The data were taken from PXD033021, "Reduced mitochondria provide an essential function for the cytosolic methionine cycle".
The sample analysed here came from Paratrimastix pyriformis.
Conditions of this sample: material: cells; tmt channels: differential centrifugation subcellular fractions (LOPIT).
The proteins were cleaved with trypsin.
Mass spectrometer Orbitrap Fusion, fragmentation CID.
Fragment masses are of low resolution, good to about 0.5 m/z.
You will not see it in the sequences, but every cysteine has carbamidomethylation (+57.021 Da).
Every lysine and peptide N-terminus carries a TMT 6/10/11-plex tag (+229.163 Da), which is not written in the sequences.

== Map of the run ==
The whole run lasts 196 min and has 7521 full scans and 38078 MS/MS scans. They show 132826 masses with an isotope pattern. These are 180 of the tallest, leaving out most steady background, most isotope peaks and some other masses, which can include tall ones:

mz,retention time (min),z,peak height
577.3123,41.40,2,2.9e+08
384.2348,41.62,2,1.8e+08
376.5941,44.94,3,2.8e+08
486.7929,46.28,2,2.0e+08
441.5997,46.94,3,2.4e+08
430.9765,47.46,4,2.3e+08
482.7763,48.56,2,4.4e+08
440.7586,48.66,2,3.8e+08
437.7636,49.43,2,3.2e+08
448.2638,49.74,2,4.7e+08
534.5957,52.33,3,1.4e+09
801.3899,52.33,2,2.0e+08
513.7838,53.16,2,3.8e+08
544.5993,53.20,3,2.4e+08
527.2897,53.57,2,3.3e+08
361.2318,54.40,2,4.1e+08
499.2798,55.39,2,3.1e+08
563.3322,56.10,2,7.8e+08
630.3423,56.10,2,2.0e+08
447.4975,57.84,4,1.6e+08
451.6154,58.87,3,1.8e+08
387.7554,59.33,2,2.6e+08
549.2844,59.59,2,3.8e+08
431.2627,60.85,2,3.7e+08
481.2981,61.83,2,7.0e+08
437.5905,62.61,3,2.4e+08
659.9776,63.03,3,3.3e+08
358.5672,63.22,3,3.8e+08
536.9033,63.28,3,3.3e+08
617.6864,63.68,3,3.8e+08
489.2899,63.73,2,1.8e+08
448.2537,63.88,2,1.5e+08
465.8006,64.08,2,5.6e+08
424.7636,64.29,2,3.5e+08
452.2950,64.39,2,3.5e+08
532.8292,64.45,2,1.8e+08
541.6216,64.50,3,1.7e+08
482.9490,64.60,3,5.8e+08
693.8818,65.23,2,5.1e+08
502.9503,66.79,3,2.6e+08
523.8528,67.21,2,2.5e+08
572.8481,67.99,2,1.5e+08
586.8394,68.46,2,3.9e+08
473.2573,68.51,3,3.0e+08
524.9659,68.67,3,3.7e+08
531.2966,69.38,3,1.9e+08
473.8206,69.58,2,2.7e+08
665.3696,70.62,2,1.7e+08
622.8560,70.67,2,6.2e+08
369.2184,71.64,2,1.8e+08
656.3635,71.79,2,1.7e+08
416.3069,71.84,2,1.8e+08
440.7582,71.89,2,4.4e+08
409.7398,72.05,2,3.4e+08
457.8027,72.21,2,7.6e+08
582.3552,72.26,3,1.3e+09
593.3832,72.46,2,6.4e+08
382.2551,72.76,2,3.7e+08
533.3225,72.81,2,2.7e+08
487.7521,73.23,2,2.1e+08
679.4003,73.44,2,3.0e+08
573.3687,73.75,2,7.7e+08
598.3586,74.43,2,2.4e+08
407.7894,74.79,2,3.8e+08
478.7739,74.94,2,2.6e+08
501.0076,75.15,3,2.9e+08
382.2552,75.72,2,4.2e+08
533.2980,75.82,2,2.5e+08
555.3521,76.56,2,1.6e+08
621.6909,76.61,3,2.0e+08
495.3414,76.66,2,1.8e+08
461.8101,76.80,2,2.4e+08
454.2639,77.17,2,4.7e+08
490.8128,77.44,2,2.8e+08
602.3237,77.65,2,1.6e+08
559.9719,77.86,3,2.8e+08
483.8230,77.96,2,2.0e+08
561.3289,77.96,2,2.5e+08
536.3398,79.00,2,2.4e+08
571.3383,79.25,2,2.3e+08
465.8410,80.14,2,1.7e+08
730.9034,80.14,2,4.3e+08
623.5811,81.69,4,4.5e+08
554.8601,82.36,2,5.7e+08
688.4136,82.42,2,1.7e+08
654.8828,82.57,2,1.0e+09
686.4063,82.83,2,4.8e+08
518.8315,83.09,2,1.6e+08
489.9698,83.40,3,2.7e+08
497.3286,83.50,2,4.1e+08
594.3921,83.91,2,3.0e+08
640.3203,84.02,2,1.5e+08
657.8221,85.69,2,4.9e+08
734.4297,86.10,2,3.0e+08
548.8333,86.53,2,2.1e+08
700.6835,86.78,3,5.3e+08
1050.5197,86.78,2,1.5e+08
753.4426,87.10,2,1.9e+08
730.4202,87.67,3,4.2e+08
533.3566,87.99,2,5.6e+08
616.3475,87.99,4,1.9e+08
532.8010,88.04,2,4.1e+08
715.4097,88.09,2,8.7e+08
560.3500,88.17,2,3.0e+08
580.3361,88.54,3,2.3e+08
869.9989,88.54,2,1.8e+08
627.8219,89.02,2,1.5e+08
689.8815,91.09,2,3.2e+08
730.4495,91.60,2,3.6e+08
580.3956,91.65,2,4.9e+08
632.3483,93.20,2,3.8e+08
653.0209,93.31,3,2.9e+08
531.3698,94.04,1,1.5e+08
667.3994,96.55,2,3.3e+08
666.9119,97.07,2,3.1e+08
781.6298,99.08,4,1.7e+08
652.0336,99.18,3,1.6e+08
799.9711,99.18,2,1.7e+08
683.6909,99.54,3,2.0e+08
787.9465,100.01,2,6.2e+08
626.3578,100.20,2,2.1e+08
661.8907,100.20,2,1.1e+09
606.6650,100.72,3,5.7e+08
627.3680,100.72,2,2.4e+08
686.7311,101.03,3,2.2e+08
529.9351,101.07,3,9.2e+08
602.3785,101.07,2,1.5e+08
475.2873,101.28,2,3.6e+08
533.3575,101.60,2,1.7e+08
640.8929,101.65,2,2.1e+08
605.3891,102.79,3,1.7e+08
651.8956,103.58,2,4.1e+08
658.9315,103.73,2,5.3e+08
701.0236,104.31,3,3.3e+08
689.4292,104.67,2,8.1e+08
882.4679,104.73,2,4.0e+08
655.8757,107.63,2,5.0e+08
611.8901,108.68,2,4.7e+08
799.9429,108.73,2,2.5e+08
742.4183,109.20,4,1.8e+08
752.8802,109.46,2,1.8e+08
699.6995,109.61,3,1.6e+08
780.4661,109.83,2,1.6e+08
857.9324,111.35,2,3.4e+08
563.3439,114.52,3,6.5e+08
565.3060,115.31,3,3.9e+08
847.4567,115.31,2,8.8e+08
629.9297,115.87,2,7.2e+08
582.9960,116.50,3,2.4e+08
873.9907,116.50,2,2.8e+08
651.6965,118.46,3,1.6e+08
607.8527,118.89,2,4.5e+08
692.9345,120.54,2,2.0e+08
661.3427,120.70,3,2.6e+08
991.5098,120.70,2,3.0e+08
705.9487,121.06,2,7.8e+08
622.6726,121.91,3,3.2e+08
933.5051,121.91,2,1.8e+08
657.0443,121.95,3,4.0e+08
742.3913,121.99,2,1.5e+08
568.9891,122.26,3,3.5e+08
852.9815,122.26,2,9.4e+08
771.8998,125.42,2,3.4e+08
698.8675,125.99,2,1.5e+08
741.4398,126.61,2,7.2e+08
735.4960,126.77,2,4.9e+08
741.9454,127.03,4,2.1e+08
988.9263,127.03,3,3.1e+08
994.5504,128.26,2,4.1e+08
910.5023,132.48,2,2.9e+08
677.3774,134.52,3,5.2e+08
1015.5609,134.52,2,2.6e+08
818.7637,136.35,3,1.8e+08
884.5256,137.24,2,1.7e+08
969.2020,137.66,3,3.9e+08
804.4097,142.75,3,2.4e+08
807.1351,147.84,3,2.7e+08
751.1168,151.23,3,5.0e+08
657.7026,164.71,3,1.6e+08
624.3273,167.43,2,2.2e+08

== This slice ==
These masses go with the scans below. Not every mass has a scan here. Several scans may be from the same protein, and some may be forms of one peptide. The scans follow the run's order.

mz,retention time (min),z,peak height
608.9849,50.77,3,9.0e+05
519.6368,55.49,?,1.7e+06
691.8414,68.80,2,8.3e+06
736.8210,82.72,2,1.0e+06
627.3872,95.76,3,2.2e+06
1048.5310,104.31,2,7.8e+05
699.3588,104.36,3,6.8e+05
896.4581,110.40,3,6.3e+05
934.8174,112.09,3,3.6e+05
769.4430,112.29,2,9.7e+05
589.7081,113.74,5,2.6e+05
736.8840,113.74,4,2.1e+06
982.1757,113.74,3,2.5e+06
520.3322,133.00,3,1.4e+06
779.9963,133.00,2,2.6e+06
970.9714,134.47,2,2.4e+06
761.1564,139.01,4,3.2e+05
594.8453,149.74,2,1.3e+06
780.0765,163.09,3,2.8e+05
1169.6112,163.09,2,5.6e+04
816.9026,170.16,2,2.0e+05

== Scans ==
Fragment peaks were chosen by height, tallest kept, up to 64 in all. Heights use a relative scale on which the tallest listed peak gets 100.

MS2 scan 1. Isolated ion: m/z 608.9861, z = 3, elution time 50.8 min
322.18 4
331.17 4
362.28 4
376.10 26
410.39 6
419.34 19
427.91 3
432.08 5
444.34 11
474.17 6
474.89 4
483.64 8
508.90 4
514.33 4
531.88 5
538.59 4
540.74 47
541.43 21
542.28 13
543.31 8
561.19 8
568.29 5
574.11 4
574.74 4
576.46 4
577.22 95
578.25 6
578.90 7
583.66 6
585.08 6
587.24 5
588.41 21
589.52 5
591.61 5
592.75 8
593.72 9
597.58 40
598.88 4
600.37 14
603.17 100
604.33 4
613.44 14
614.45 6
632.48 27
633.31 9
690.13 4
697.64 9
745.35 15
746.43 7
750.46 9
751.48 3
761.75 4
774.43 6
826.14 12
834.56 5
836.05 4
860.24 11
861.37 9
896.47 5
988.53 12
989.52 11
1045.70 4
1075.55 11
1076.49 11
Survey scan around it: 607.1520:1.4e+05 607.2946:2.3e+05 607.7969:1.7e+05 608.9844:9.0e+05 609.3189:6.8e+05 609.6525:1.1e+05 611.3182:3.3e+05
Peaks accounted for: 561.19 (y4) | 632.48 (y5) | 745.35 (y6) | 860.24 (y7) | 988.53 (y8) | 1075.55 (y9) | 613.44 (b4) | 750.46 (b5) | 376.10 (b5++) | 419.34 (b6++) | 483.64 (b7++) | 540.74 (b8++) | 597.58 (b9++) | 697.64 (b11++) | 826.14 (b13++) | 588.41 (b9-H2O++) | 514.33 (a3) | 603.17 (p-H2O+++) | 614.45 (b4 iso1) | 633.31 (y5 iso1) | 746.43 (y6 iso1) | 751.48 (b5 iso1)
Call: IQAAHSQDIAEQER
Confidence: 0.99
Not ruled out: none in contention
Source protein: TBC1 domain family member 31 (PAPYR_2351, A0ABQ8UQ72)

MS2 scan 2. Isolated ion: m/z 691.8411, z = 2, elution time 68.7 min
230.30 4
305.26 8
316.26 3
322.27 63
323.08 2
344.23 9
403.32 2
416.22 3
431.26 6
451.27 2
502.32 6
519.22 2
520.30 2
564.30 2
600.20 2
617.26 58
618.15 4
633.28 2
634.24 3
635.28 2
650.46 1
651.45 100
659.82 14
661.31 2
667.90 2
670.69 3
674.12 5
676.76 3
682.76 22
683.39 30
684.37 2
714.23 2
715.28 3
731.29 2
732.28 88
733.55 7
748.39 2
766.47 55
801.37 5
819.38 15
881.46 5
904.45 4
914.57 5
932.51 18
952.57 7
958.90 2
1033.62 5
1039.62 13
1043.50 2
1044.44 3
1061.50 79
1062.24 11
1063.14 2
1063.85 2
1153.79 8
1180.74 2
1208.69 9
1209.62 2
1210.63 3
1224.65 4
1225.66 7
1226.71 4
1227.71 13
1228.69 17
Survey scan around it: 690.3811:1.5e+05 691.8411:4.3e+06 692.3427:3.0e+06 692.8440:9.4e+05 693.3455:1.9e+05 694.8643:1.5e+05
Peaks accounted for: 322.27 (y2) | 451.27 (y3) | 564.30 (y4) | 651.45 (y5) | 766.47 (y6) | 881.46 (y7) | 952.57 (y8) | 1039.62 (y9) | 344.23 (b1) | 431.26 (b2) | 502.32 (b3) | 617.26 (b4) | 732.28 (b5) | 819.38 (b6) | 932.51 (b7) | 1061.50 (b8) | 1208.69 (b9) | 305.26 (y2-NH3) | 748.39 (y6-H2O) | 715.28 (b5-NH3) | 801.37 (b6-H2O) | 914.57 (b7-H2O) | 1043.50 (b8-H2O) | 1044.44 (b8-NH3) | 316.26 (a1) | 403.32 (a2) | 904.45 (a7) | 1033.62 (a8) | 682.76 (p-H2O++) | 618.15 (b4 iso1) | 1209.62 (b9 iso1)
Call: NSADDSIEFR
Confidence: 0.99
Not ruled out: none in contention
Source protein: Brix domain (PAPYR_10526, A0ABQ8U9Y7)

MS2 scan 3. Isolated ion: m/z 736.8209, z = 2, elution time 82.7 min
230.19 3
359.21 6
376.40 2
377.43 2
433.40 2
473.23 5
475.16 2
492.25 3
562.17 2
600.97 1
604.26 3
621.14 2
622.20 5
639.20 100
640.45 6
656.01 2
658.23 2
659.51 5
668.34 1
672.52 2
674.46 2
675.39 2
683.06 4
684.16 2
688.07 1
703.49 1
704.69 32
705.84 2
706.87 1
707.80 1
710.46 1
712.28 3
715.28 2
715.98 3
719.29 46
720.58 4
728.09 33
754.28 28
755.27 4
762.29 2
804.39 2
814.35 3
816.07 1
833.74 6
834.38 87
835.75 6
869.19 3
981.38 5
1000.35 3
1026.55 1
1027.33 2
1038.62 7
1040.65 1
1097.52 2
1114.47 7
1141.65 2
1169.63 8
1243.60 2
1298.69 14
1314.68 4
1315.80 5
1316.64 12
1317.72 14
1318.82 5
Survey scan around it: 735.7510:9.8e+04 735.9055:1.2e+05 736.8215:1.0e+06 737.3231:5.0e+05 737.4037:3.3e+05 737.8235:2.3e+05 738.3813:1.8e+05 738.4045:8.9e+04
Peaks accounted for: 492.25 (y4) | 639.20 (y5) | 754.28 (y6) | 1000.35 (y8) | 1114.47 (y9) | 359.21 (b1) | 473.23 (b2) | 604.26 (b3) | 719.29 (b4) | 834.38 (b5) | 981.38 (b6) | 1169.63 (b8) | 1298.69 (b9) | 622.20 (y5-NH3) | 728.09 (p-H2O++) | 755.27 (y6 iso1)
Call: ENMDDFGMER
Confidence: 0.99
Not ruled out: none in contention
Source protein: Uncharacterized protein (PAPYR_4159, A0ABQ8UP12)

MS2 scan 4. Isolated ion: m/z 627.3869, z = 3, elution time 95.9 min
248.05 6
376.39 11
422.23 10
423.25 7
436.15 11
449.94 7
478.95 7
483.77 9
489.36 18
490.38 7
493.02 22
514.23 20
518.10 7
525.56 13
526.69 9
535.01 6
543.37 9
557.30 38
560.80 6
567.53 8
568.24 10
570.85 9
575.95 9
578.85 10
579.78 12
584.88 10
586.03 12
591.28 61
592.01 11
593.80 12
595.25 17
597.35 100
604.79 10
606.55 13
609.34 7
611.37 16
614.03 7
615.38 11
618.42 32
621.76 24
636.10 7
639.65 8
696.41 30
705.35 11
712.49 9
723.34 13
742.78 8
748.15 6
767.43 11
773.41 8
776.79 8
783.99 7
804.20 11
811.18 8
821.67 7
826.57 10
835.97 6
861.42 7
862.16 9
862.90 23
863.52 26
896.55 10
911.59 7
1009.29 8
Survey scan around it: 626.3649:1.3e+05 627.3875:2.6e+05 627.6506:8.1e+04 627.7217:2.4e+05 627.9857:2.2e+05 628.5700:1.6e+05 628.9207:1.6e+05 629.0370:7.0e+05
Peaks accounted for: 376.39 (y1) | 489.36 (y2) | 767.43 (y4) | 896.55 (y5) | 618.42 (y8++) | 493.02 (b5++) | 557.30 (b6++) | 696.41 (b8++) | 621.76 (p-H2O+++) | 490.38 (y2 iso1)
Call: KGNLLEYDLK
Confidence: 0.99
Not ruled out: none in contention
Source protein: VID27 cytoplasmic protein (PAPYR_9434, A0ABQ8UDZ0)

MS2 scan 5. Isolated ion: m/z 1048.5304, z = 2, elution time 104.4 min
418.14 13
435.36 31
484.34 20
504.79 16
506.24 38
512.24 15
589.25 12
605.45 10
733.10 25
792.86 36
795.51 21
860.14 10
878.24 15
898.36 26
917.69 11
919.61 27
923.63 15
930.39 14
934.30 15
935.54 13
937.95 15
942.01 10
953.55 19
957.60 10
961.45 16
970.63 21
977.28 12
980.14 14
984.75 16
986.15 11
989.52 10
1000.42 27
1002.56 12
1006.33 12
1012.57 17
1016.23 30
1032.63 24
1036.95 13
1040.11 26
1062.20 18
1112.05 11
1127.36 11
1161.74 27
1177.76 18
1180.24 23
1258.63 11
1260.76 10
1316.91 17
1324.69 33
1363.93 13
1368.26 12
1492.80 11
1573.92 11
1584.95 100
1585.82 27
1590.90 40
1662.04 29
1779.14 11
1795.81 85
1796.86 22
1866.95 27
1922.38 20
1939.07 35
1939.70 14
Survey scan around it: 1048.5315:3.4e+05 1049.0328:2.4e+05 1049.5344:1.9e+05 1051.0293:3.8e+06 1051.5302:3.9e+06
Peaks accounted for: 435.36 (y3) | 506.24 (y4) | 605.45 (y5) | 919.61 (y7) | 1161.74 (y9) | 1324.69 (y10) | 1584.95 (y12) | 792.86 (y12++) | 1795.81 (y14) | 512.24 (b3) | 1177.76 (b8) | 1363.93 (b9) | 1590.90 (b11) | 1662.04 (b12) | 917.69 (b6-H2O) | 1032.63 (b7-NH3) | 1573.92 (b11-NH3) | 484.34 (a3) | 1585.82 (y12 iso1) | 1796.86 (y14 iso1)
Call: APNPYYNQWQVAPYR
Confidence: 0.99
Not ruled out: none in contention
Source protein: Fucosyltransferase (PAPYR_7480, A0ABQ8UEJ2)

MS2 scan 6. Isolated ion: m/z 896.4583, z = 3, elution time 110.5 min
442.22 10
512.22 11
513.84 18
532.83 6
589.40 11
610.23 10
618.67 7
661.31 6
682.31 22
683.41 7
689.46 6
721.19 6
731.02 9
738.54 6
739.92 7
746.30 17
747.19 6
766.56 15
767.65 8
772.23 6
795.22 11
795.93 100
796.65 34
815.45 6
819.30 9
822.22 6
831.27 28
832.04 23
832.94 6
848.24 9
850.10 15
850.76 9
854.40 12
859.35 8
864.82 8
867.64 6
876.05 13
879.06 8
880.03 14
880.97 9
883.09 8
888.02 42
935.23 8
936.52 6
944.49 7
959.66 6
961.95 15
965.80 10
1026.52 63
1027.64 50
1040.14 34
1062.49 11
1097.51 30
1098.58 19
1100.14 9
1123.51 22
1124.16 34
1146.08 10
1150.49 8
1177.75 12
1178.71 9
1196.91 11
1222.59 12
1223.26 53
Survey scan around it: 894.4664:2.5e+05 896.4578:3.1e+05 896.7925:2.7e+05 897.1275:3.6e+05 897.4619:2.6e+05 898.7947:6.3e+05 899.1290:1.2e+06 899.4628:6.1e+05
Against scan 5, the neutral mass is about 591.31 Da heavier. Shared peaks include that scan's b3 and b8. Shifted by that mass: scan 5's y3 to 1026.52 (y9 here), y4 to 1097.51 (y10 here).
Peaks accounted for: 442.22 (y4) | 610.23 (y6) | 766.56 (y7) | 1026.52 (y9) | 513.84 (y9++) | 1097.51 (y10) | 1040.14 (y17++) | 512.22 (b3) | 772.23 (b5) | 1177.75 (b8) | 746.30 (b10++) | 795.93 (b11++) | 831.27 (b12++) | 880.03 (b13++) | 961.95 (b14++) | 1123.51 (b17++) | 1222.59 (b19++) | 767.65 (y7 iso1) | 1027.64 (y9 iso1) | 1098.58 (y10 iso1) | 1178.71 (b8 iso1)
Call: APNPYYNQWQVAPYRPAPTPQ
Confidence: 0.99
Not ruled out: none in contention
Source protein: Fucosyltransferase (PAPYR_7480, A0ABQ8UEJ2)

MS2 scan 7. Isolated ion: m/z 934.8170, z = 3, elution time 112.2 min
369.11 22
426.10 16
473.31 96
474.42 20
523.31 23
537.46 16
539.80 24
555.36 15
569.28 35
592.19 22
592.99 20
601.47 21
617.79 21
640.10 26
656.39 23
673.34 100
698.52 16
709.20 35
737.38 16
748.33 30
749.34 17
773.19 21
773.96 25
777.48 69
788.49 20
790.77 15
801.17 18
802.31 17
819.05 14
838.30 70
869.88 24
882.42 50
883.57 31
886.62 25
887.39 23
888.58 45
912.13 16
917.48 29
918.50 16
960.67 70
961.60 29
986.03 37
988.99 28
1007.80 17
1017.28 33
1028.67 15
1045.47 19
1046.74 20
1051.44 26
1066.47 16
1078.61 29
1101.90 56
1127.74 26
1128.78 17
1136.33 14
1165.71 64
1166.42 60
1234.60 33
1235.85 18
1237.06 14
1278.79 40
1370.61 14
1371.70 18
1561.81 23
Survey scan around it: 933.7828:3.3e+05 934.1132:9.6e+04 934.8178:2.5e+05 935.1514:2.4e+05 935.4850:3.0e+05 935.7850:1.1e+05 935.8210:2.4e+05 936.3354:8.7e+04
Peaks accounted for: 473.31 (y2) | 601.47 (y3) | 748.33 (y4) | 1045.47 (y7) | 523.31 (y7++) | 773.96 (y11++) | 838.30 (y13++) | 1007.80 (y17++) | 592.19 (b4) | 788.49 (b6) | 960.67 (b8) | 1101.90 (b20++) | 1165.71 (b21++) | 474.42 (y2 iso1) | 749.34 (y4 iso1) | 961.60 (b8 iso1)
Call: SFGAPVTAPAAGEEENPEAFQPK
Confidence: 0.99
Not ruled out: none in contention
Source protein: RanBD1 domain-containing protein (PAPYR_7773, A0ABQ8UEI1)

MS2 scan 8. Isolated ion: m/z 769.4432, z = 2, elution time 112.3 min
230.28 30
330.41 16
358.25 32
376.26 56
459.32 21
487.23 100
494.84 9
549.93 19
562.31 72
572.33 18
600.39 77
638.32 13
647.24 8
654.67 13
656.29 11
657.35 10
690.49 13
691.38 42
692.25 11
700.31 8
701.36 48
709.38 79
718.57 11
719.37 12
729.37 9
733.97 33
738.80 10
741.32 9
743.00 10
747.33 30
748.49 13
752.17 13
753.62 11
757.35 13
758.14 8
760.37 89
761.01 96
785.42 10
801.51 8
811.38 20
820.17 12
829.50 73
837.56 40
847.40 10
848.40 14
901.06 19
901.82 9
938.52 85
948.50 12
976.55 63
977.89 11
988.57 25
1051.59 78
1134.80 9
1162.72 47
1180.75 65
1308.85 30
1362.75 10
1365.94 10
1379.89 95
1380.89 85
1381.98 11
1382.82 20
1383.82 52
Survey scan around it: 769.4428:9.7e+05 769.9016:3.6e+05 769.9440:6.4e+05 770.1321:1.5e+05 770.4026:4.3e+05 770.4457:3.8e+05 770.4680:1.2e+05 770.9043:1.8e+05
Peaks accounted for: 376.26 (y1) | 562.31 (y2) | 709.38 (y3) | 837.56 (y4) | 938.52 (y5) | 1051.59 (y6) | 1180.75 (y7) | 358.25 (b1) | 487.23 (b2) | 600.39 (b3) | 701.36 (b4) | 829.50 (b5) | 976.55 (b6) | 1162.72 (b7) | 691.38 (y3-H2O) | 811.38 (b5-H2O) | 459.32 (a2) | 572.33 (a3) | 801.51 (a5) | 948.50 (a6) | 760.37 (p-H2O++) | 692.25 (y3-H2O iso1)
Call: QELTQFWK
Confidence: 0.99
Not ruled out: none in contention
Source protein: TBC1 domain family member 31 (PAPYR_2351, A0ABQ8UQ72)

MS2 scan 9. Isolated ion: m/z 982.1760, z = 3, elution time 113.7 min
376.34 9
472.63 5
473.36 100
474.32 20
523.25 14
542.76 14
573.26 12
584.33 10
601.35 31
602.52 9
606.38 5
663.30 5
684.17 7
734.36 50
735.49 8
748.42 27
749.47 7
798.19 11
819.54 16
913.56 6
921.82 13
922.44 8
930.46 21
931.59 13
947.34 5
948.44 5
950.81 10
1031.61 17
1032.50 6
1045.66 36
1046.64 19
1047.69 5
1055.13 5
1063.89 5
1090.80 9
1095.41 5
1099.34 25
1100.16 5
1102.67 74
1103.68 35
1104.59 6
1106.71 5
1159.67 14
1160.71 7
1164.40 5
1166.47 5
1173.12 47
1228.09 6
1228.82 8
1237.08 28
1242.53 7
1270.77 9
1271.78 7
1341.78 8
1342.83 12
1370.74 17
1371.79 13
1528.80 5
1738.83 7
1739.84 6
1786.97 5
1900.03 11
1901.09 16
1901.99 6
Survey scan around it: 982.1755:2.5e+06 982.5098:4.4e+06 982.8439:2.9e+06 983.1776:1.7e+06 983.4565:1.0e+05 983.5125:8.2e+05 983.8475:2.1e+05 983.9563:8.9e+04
Against scan 7, the neutral mass is about 142.08 Da heavier. Shared peaks include scan 7's y2, y3, y4, y7 and y7++. Shifted by that mass, divided by the ion's charge: scan 7's b4 to 734.36 (b6 here), b6 to 930.46 (b8 here), b8 to 1102.67 (b10 here), b21++ to 1237.08 (b23++ here).
Peaks accounted for: 376.34 (y1) | 473.36 (y2) | 601.35 (y3) | 748.42 (y4) | 819.54 (y5) | 1045.66 (y7) | 523.25 (y7++) | 1159.67 (y8) | 921.82 (y15++) | 606.38 (b4) | 663.30 (b5) | 734.36 (b6) | 930.46 (b8) | 1031.61 (b9) | 1102.67 (b10) | 1270.77 (b12) | 1341.78 (b13) | 1900.03 (b18) | 950.81 (b18++) | 1099.34 (b21++) | 1237.08 (b23++) | 584.33 (y3-NH3) | 1528.80 (y11-H2O) | 474.32 (y2 iso1) | 602.52 (y3 iso1) | 735.49 (b6 iso1) | 749.47 (y4 iso1) | 931.59 (b8 iso1) | 1032.50 (b9 iso1) | 1046.64 (y7 iso1) | 1103.68 (b10 iso1) | 1160.71 (y8 iso1) | 1271.78 (b12 iso1)
Call: AASFGAPVTAPAAGEEENPEAFQPK
Confidence: 0.99
Not ruled out: none in contention
Source protein: RanBD1 domain-containing protein (PAPYR_7773, A0ABQ8UEI1)

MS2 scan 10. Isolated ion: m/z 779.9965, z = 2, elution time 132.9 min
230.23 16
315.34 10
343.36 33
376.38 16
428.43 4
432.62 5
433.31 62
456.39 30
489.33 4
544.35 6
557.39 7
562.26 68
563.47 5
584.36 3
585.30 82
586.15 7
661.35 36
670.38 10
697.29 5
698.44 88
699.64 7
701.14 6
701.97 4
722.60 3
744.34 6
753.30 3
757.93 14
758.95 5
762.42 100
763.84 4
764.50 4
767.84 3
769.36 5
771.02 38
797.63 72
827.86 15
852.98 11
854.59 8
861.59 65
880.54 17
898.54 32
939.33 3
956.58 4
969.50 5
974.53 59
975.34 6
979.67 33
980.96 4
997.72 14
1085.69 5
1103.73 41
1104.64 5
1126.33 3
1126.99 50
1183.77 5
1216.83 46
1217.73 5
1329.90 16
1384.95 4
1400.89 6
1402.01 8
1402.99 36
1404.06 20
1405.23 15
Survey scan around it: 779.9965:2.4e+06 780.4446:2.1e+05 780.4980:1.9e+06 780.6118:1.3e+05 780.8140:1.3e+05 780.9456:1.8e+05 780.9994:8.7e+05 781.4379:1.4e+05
Peaks accounted for: 376.38 (y1) | 433.31 (y2) | 562.26 (y3) | 661.35 (y4) | 762.42 (y5) | 861.59 (y6) | 974.53 (y7) | 1103.73 (y8) | 1216.83 (y9) | 343.36 (b1) | 456.39 (b2) | 585.30 (b3) | 698.44 (b4) | 797.63 (b5) | 898.54 (b6) | 997.72 (b7) | 1183.77 (b9) | 544.35 (y3-H2O) | 744.34 (y5-H2O) | 956.58 (y7-H2O) | 1085.69 (y8-H2O) | 880.54 (b6-H2O) | 979.67 (b7-H2O) | 315.34 (a1) | 428.43 (a2) | 557.39 (a3) | 670.38 (a4) | 771.02 (p-H2O++) | 586.15 (b3 iso1) | 975.34 (y7 iso1) | 1104.64 (y8 iso1) | 1217.73 (y9 iso1)
Call: LLELVTVEGK
Confidence: 0.99
Not ruled out: none in contention
Source protein: RanBD1 domain-containing protein (PAPYR_7773, A0ABQ8UEI1)

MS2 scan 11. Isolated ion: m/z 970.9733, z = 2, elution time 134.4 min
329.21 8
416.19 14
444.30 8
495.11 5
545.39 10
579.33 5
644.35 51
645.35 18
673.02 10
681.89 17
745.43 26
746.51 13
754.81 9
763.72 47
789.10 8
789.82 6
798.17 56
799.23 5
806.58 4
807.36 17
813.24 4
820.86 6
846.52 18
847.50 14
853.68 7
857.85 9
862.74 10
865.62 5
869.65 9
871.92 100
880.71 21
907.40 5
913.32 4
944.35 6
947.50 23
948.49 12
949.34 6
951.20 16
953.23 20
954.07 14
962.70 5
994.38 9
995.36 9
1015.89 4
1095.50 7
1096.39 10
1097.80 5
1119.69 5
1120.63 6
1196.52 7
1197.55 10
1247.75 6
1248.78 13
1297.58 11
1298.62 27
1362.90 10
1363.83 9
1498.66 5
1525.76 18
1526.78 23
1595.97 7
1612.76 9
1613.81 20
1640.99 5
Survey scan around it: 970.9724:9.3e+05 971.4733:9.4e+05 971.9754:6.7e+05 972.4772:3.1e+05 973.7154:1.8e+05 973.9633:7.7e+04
Peaks accounted for: -
Call: no peptide assigned

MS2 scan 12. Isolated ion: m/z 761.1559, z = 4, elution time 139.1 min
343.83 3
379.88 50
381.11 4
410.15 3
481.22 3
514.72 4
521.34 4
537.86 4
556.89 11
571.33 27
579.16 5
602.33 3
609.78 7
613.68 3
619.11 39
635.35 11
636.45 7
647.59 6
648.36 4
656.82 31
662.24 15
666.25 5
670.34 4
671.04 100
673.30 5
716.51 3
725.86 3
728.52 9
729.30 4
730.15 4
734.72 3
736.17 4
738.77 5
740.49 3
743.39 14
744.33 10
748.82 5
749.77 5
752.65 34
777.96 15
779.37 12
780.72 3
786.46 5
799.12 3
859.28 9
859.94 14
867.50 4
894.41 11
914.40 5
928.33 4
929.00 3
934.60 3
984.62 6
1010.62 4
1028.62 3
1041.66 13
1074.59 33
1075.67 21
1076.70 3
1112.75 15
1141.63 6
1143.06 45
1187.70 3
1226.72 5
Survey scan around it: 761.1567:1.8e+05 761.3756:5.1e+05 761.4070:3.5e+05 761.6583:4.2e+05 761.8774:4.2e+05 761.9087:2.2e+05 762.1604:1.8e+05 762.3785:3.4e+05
Peaks accounted for: 716.51 (y8) | 1074.59 (y11) | 1187.70 (y12) | 1143.06 (y22++) | 379.88 (b5++) | 728.52 (b12++) | 777.96 (b13++) | 859.94 (b14++) | 619.11 (b15+++) | 984.62 (b16++) | 656.82 (b16+++) | 740.49 (b5-H2O) | 1075.67 (y11 iso1)
Call: RGSLDPTEADAIVYHLPNFSGLLGGGR
Confidence: 0.90
Not ruled out: none in contention
Source protein: Fucosyltransferase (PAPYR_7480, A0ABQ8UEJ2)

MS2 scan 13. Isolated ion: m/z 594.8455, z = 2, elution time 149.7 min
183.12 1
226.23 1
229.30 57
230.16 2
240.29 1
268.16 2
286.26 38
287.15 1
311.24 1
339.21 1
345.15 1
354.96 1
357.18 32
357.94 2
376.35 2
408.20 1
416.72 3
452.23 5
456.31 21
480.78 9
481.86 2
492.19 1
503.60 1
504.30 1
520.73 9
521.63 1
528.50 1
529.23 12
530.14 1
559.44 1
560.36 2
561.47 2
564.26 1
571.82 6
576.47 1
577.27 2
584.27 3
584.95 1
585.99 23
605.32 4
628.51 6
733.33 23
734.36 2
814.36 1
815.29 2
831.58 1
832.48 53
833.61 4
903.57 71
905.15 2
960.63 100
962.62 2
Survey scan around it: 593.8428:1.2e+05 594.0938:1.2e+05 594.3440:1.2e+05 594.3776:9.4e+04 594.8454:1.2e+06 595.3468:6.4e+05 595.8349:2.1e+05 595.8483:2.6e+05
Peaks accounted for: 229.30 (y2) | 286.26 (y3) | 357.18 (y4) | 456.31 (y5) | 584.27 (y6) | 605.32 (b3) | 733.33 (b4) | 832.48 (b5) | 903.57 (b6) | 960.63 (b7) | 577.27 (a3) | 585.99 (p-H2O++) | 734.36 (b4 iso1) | 833.61 (b5 iso1)
Call: DFLQVAGPL
Confidence: 0.99
Not ruled out: none in contention
Source protein: Brix domain (PAPYR_10526, A0ABQ8U9Y7)

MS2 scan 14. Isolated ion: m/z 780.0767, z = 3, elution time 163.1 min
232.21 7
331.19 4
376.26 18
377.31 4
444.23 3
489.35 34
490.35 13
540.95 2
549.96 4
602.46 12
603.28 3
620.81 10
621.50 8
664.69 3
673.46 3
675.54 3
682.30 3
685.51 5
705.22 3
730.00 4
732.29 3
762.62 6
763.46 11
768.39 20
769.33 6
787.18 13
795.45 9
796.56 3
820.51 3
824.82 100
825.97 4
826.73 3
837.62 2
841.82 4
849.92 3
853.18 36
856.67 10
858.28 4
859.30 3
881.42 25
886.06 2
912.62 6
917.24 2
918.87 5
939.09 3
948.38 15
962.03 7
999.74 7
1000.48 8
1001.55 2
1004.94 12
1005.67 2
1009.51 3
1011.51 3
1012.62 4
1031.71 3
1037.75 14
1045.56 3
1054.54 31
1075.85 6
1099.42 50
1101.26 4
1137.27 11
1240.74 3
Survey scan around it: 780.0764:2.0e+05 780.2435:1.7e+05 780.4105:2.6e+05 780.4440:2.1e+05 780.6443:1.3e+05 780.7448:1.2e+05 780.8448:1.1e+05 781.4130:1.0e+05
Peaks accounted for: 232.21 (y2) | 331.19 (y3) | 444.23 (y4) | 1240.74 (y12) | 620.81 (y12++) | 682.30 (b4) | 795.45 (b5) | 912.62 (b15++) | 948.38 (b16++) | 1004.94 (b17++) | 1054.54 (b18++) | 763.46 (y15-H2O++) | 796.56 (b5 iso1)
Call: SFFALTDSPGDLDDLALVGR
Confidence: 0.90
Not ruled out: none in contention
Source protein: Uncharacterized protein (PAPYR_1999, A0ABQ8UXE4)

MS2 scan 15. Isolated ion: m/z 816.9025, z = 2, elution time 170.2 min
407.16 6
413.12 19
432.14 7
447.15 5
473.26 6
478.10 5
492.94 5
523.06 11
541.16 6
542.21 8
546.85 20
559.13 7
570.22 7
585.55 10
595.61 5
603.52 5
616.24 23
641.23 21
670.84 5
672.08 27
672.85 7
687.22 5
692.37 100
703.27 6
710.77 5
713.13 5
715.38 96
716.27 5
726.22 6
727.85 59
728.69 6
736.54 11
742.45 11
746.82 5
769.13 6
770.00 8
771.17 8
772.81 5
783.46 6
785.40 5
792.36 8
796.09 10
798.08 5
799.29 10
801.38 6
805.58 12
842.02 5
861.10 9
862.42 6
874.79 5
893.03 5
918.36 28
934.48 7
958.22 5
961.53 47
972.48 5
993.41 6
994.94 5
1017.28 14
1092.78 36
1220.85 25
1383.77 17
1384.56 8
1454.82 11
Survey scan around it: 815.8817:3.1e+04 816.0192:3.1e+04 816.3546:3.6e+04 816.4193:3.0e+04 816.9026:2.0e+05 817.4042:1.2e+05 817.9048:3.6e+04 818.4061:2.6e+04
Peaks accounted for: 413.12 (y3) | 541.16 (y4) | 672.08 (y5) | 918.36 (y7) | 1017.28 (y8) | 432.14 (b2) | 616.24 (b4) | 715.38 (b5) | 961.53 (b7) | 1092.78 (b8) | 1220.85 (b9) | 1383.77 (b10) | 1454.82 (b11) | 523.06 (y4-H2O) | 801.38 (y6-H2O) | 716.27 (b5 iso1)
Call: SDALVVFMQYAC
Confidence: 0.98
Not ruled out: none in contention
Source protein: Fucosyltransferase (PAPYR_7480, A0ABQ8UEJ2)

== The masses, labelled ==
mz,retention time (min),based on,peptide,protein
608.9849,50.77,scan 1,IQAAHSQDIAEQER,TBC1 domain family member 31 (A0ABQ8UQ72)
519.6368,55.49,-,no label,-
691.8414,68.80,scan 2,NSADDSIEFR,Brix domain (A0ABQ8U9Y7)
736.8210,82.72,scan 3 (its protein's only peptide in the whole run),ENMDDFGMER,Uncharacterized protein (A0ABQ8UP12) (rests on one peptide)
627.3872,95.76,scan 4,KGNLLEYDLK,VID27 cytoplasmic protein (A0ABQ8UDZ0)
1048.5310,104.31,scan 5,APNPYYNQWQVAPYR,Fucosyltransferase (A0ABQ8UEJ2)
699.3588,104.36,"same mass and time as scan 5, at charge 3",APNPYYNQWQVAPYR,Fucosyltransferase (A0ABQ8UEJ2)
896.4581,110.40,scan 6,APNPYYNQWQVAPYRPAPTPQ,Fucosyltransferase (A0ABQ8UEJ2)
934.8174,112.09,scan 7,SFGAPVTAPAAGEEENPEAFQPK,RanBD1 domain-containing protein (A0ABQ8UEI1)
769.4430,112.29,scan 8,QELTQFWK,TBC1 domain family member 31 (A0ABQ8UQ72)
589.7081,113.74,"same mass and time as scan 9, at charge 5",AASFGAPVTAPAAGEEENPEAFQPK,RanBD1 domain-containing protein (A0ABQ8UEI1)
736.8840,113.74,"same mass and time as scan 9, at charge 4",AASFGAPVTAPAAGEEENPEAFQPK,RanBD1 domain-containing protein (A0ABQ8UEI1)
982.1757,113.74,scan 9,AASFGAPVTAPAAGEEENPEAFQPK,RanBD1 domain-containing protein (A0ABQ8UEI1)
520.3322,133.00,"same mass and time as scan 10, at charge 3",LLELVTVEGK,RanBD1 domain-containing protein (A0ABQ8UEI1)
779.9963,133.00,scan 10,LLELVTVEGK,RanBD1 domain-containing protein (A0ABQ8UEI1)
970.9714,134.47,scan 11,no label,-
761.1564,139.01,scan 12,RGSLDPTEADAIVYHLPNFSGLLGGGR,Fucosyltransferase (A0ABQ8UEJ2)
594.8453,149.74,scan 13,DFLQVAGPL,Brix domain (A0ABQ8U9Y7)
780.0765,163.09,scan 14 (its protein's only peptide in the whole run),SFFALTDSPGDLDDLALVGR,Uncharacterized protein (A0ABQ8UXE4) (rests on one peptide)
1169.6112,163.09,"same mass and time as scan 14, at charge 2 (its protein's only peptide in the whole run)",SFFALTDSPGDLDDLALVGR,Uncharacterized protein (A0ABQ8UXE4) (rests on one peptide)
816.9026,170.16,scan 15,SDALVVFMQYAC,Fucosyltransferase (A0ABQ8UEJ2)

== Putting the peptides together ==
- Scans 1 and 8: 2 peptides of TBC1 domain family member 31 (PAPYR_2351, A0ABQ8UQ72). These scans cover residues 2851-2864 and 4143-4150 of its 5430 residues.
- Scans 2 and 13: 2 peptides of Brix domain (PAPYR_10526, A0ABQ8U9Y7). These scans cover residues 69-77 and 183-192 of its 232 residues.
- Scans 5, 6, 12 and 15: 4 peptides of Fucosyltransferase (PAPYR_7480, A0ABQ8UEJ2). These scans cover residues 193-213, 286-312 and 380-391 of its 532 residues.
- Scans 7, 9 and 10: 3 peptides of RanBD1 domain-containing protein (PAPYR_7773, A0ABQ8UEI1). These scans cover residues 272-296 and 330-339 of its 474 residues.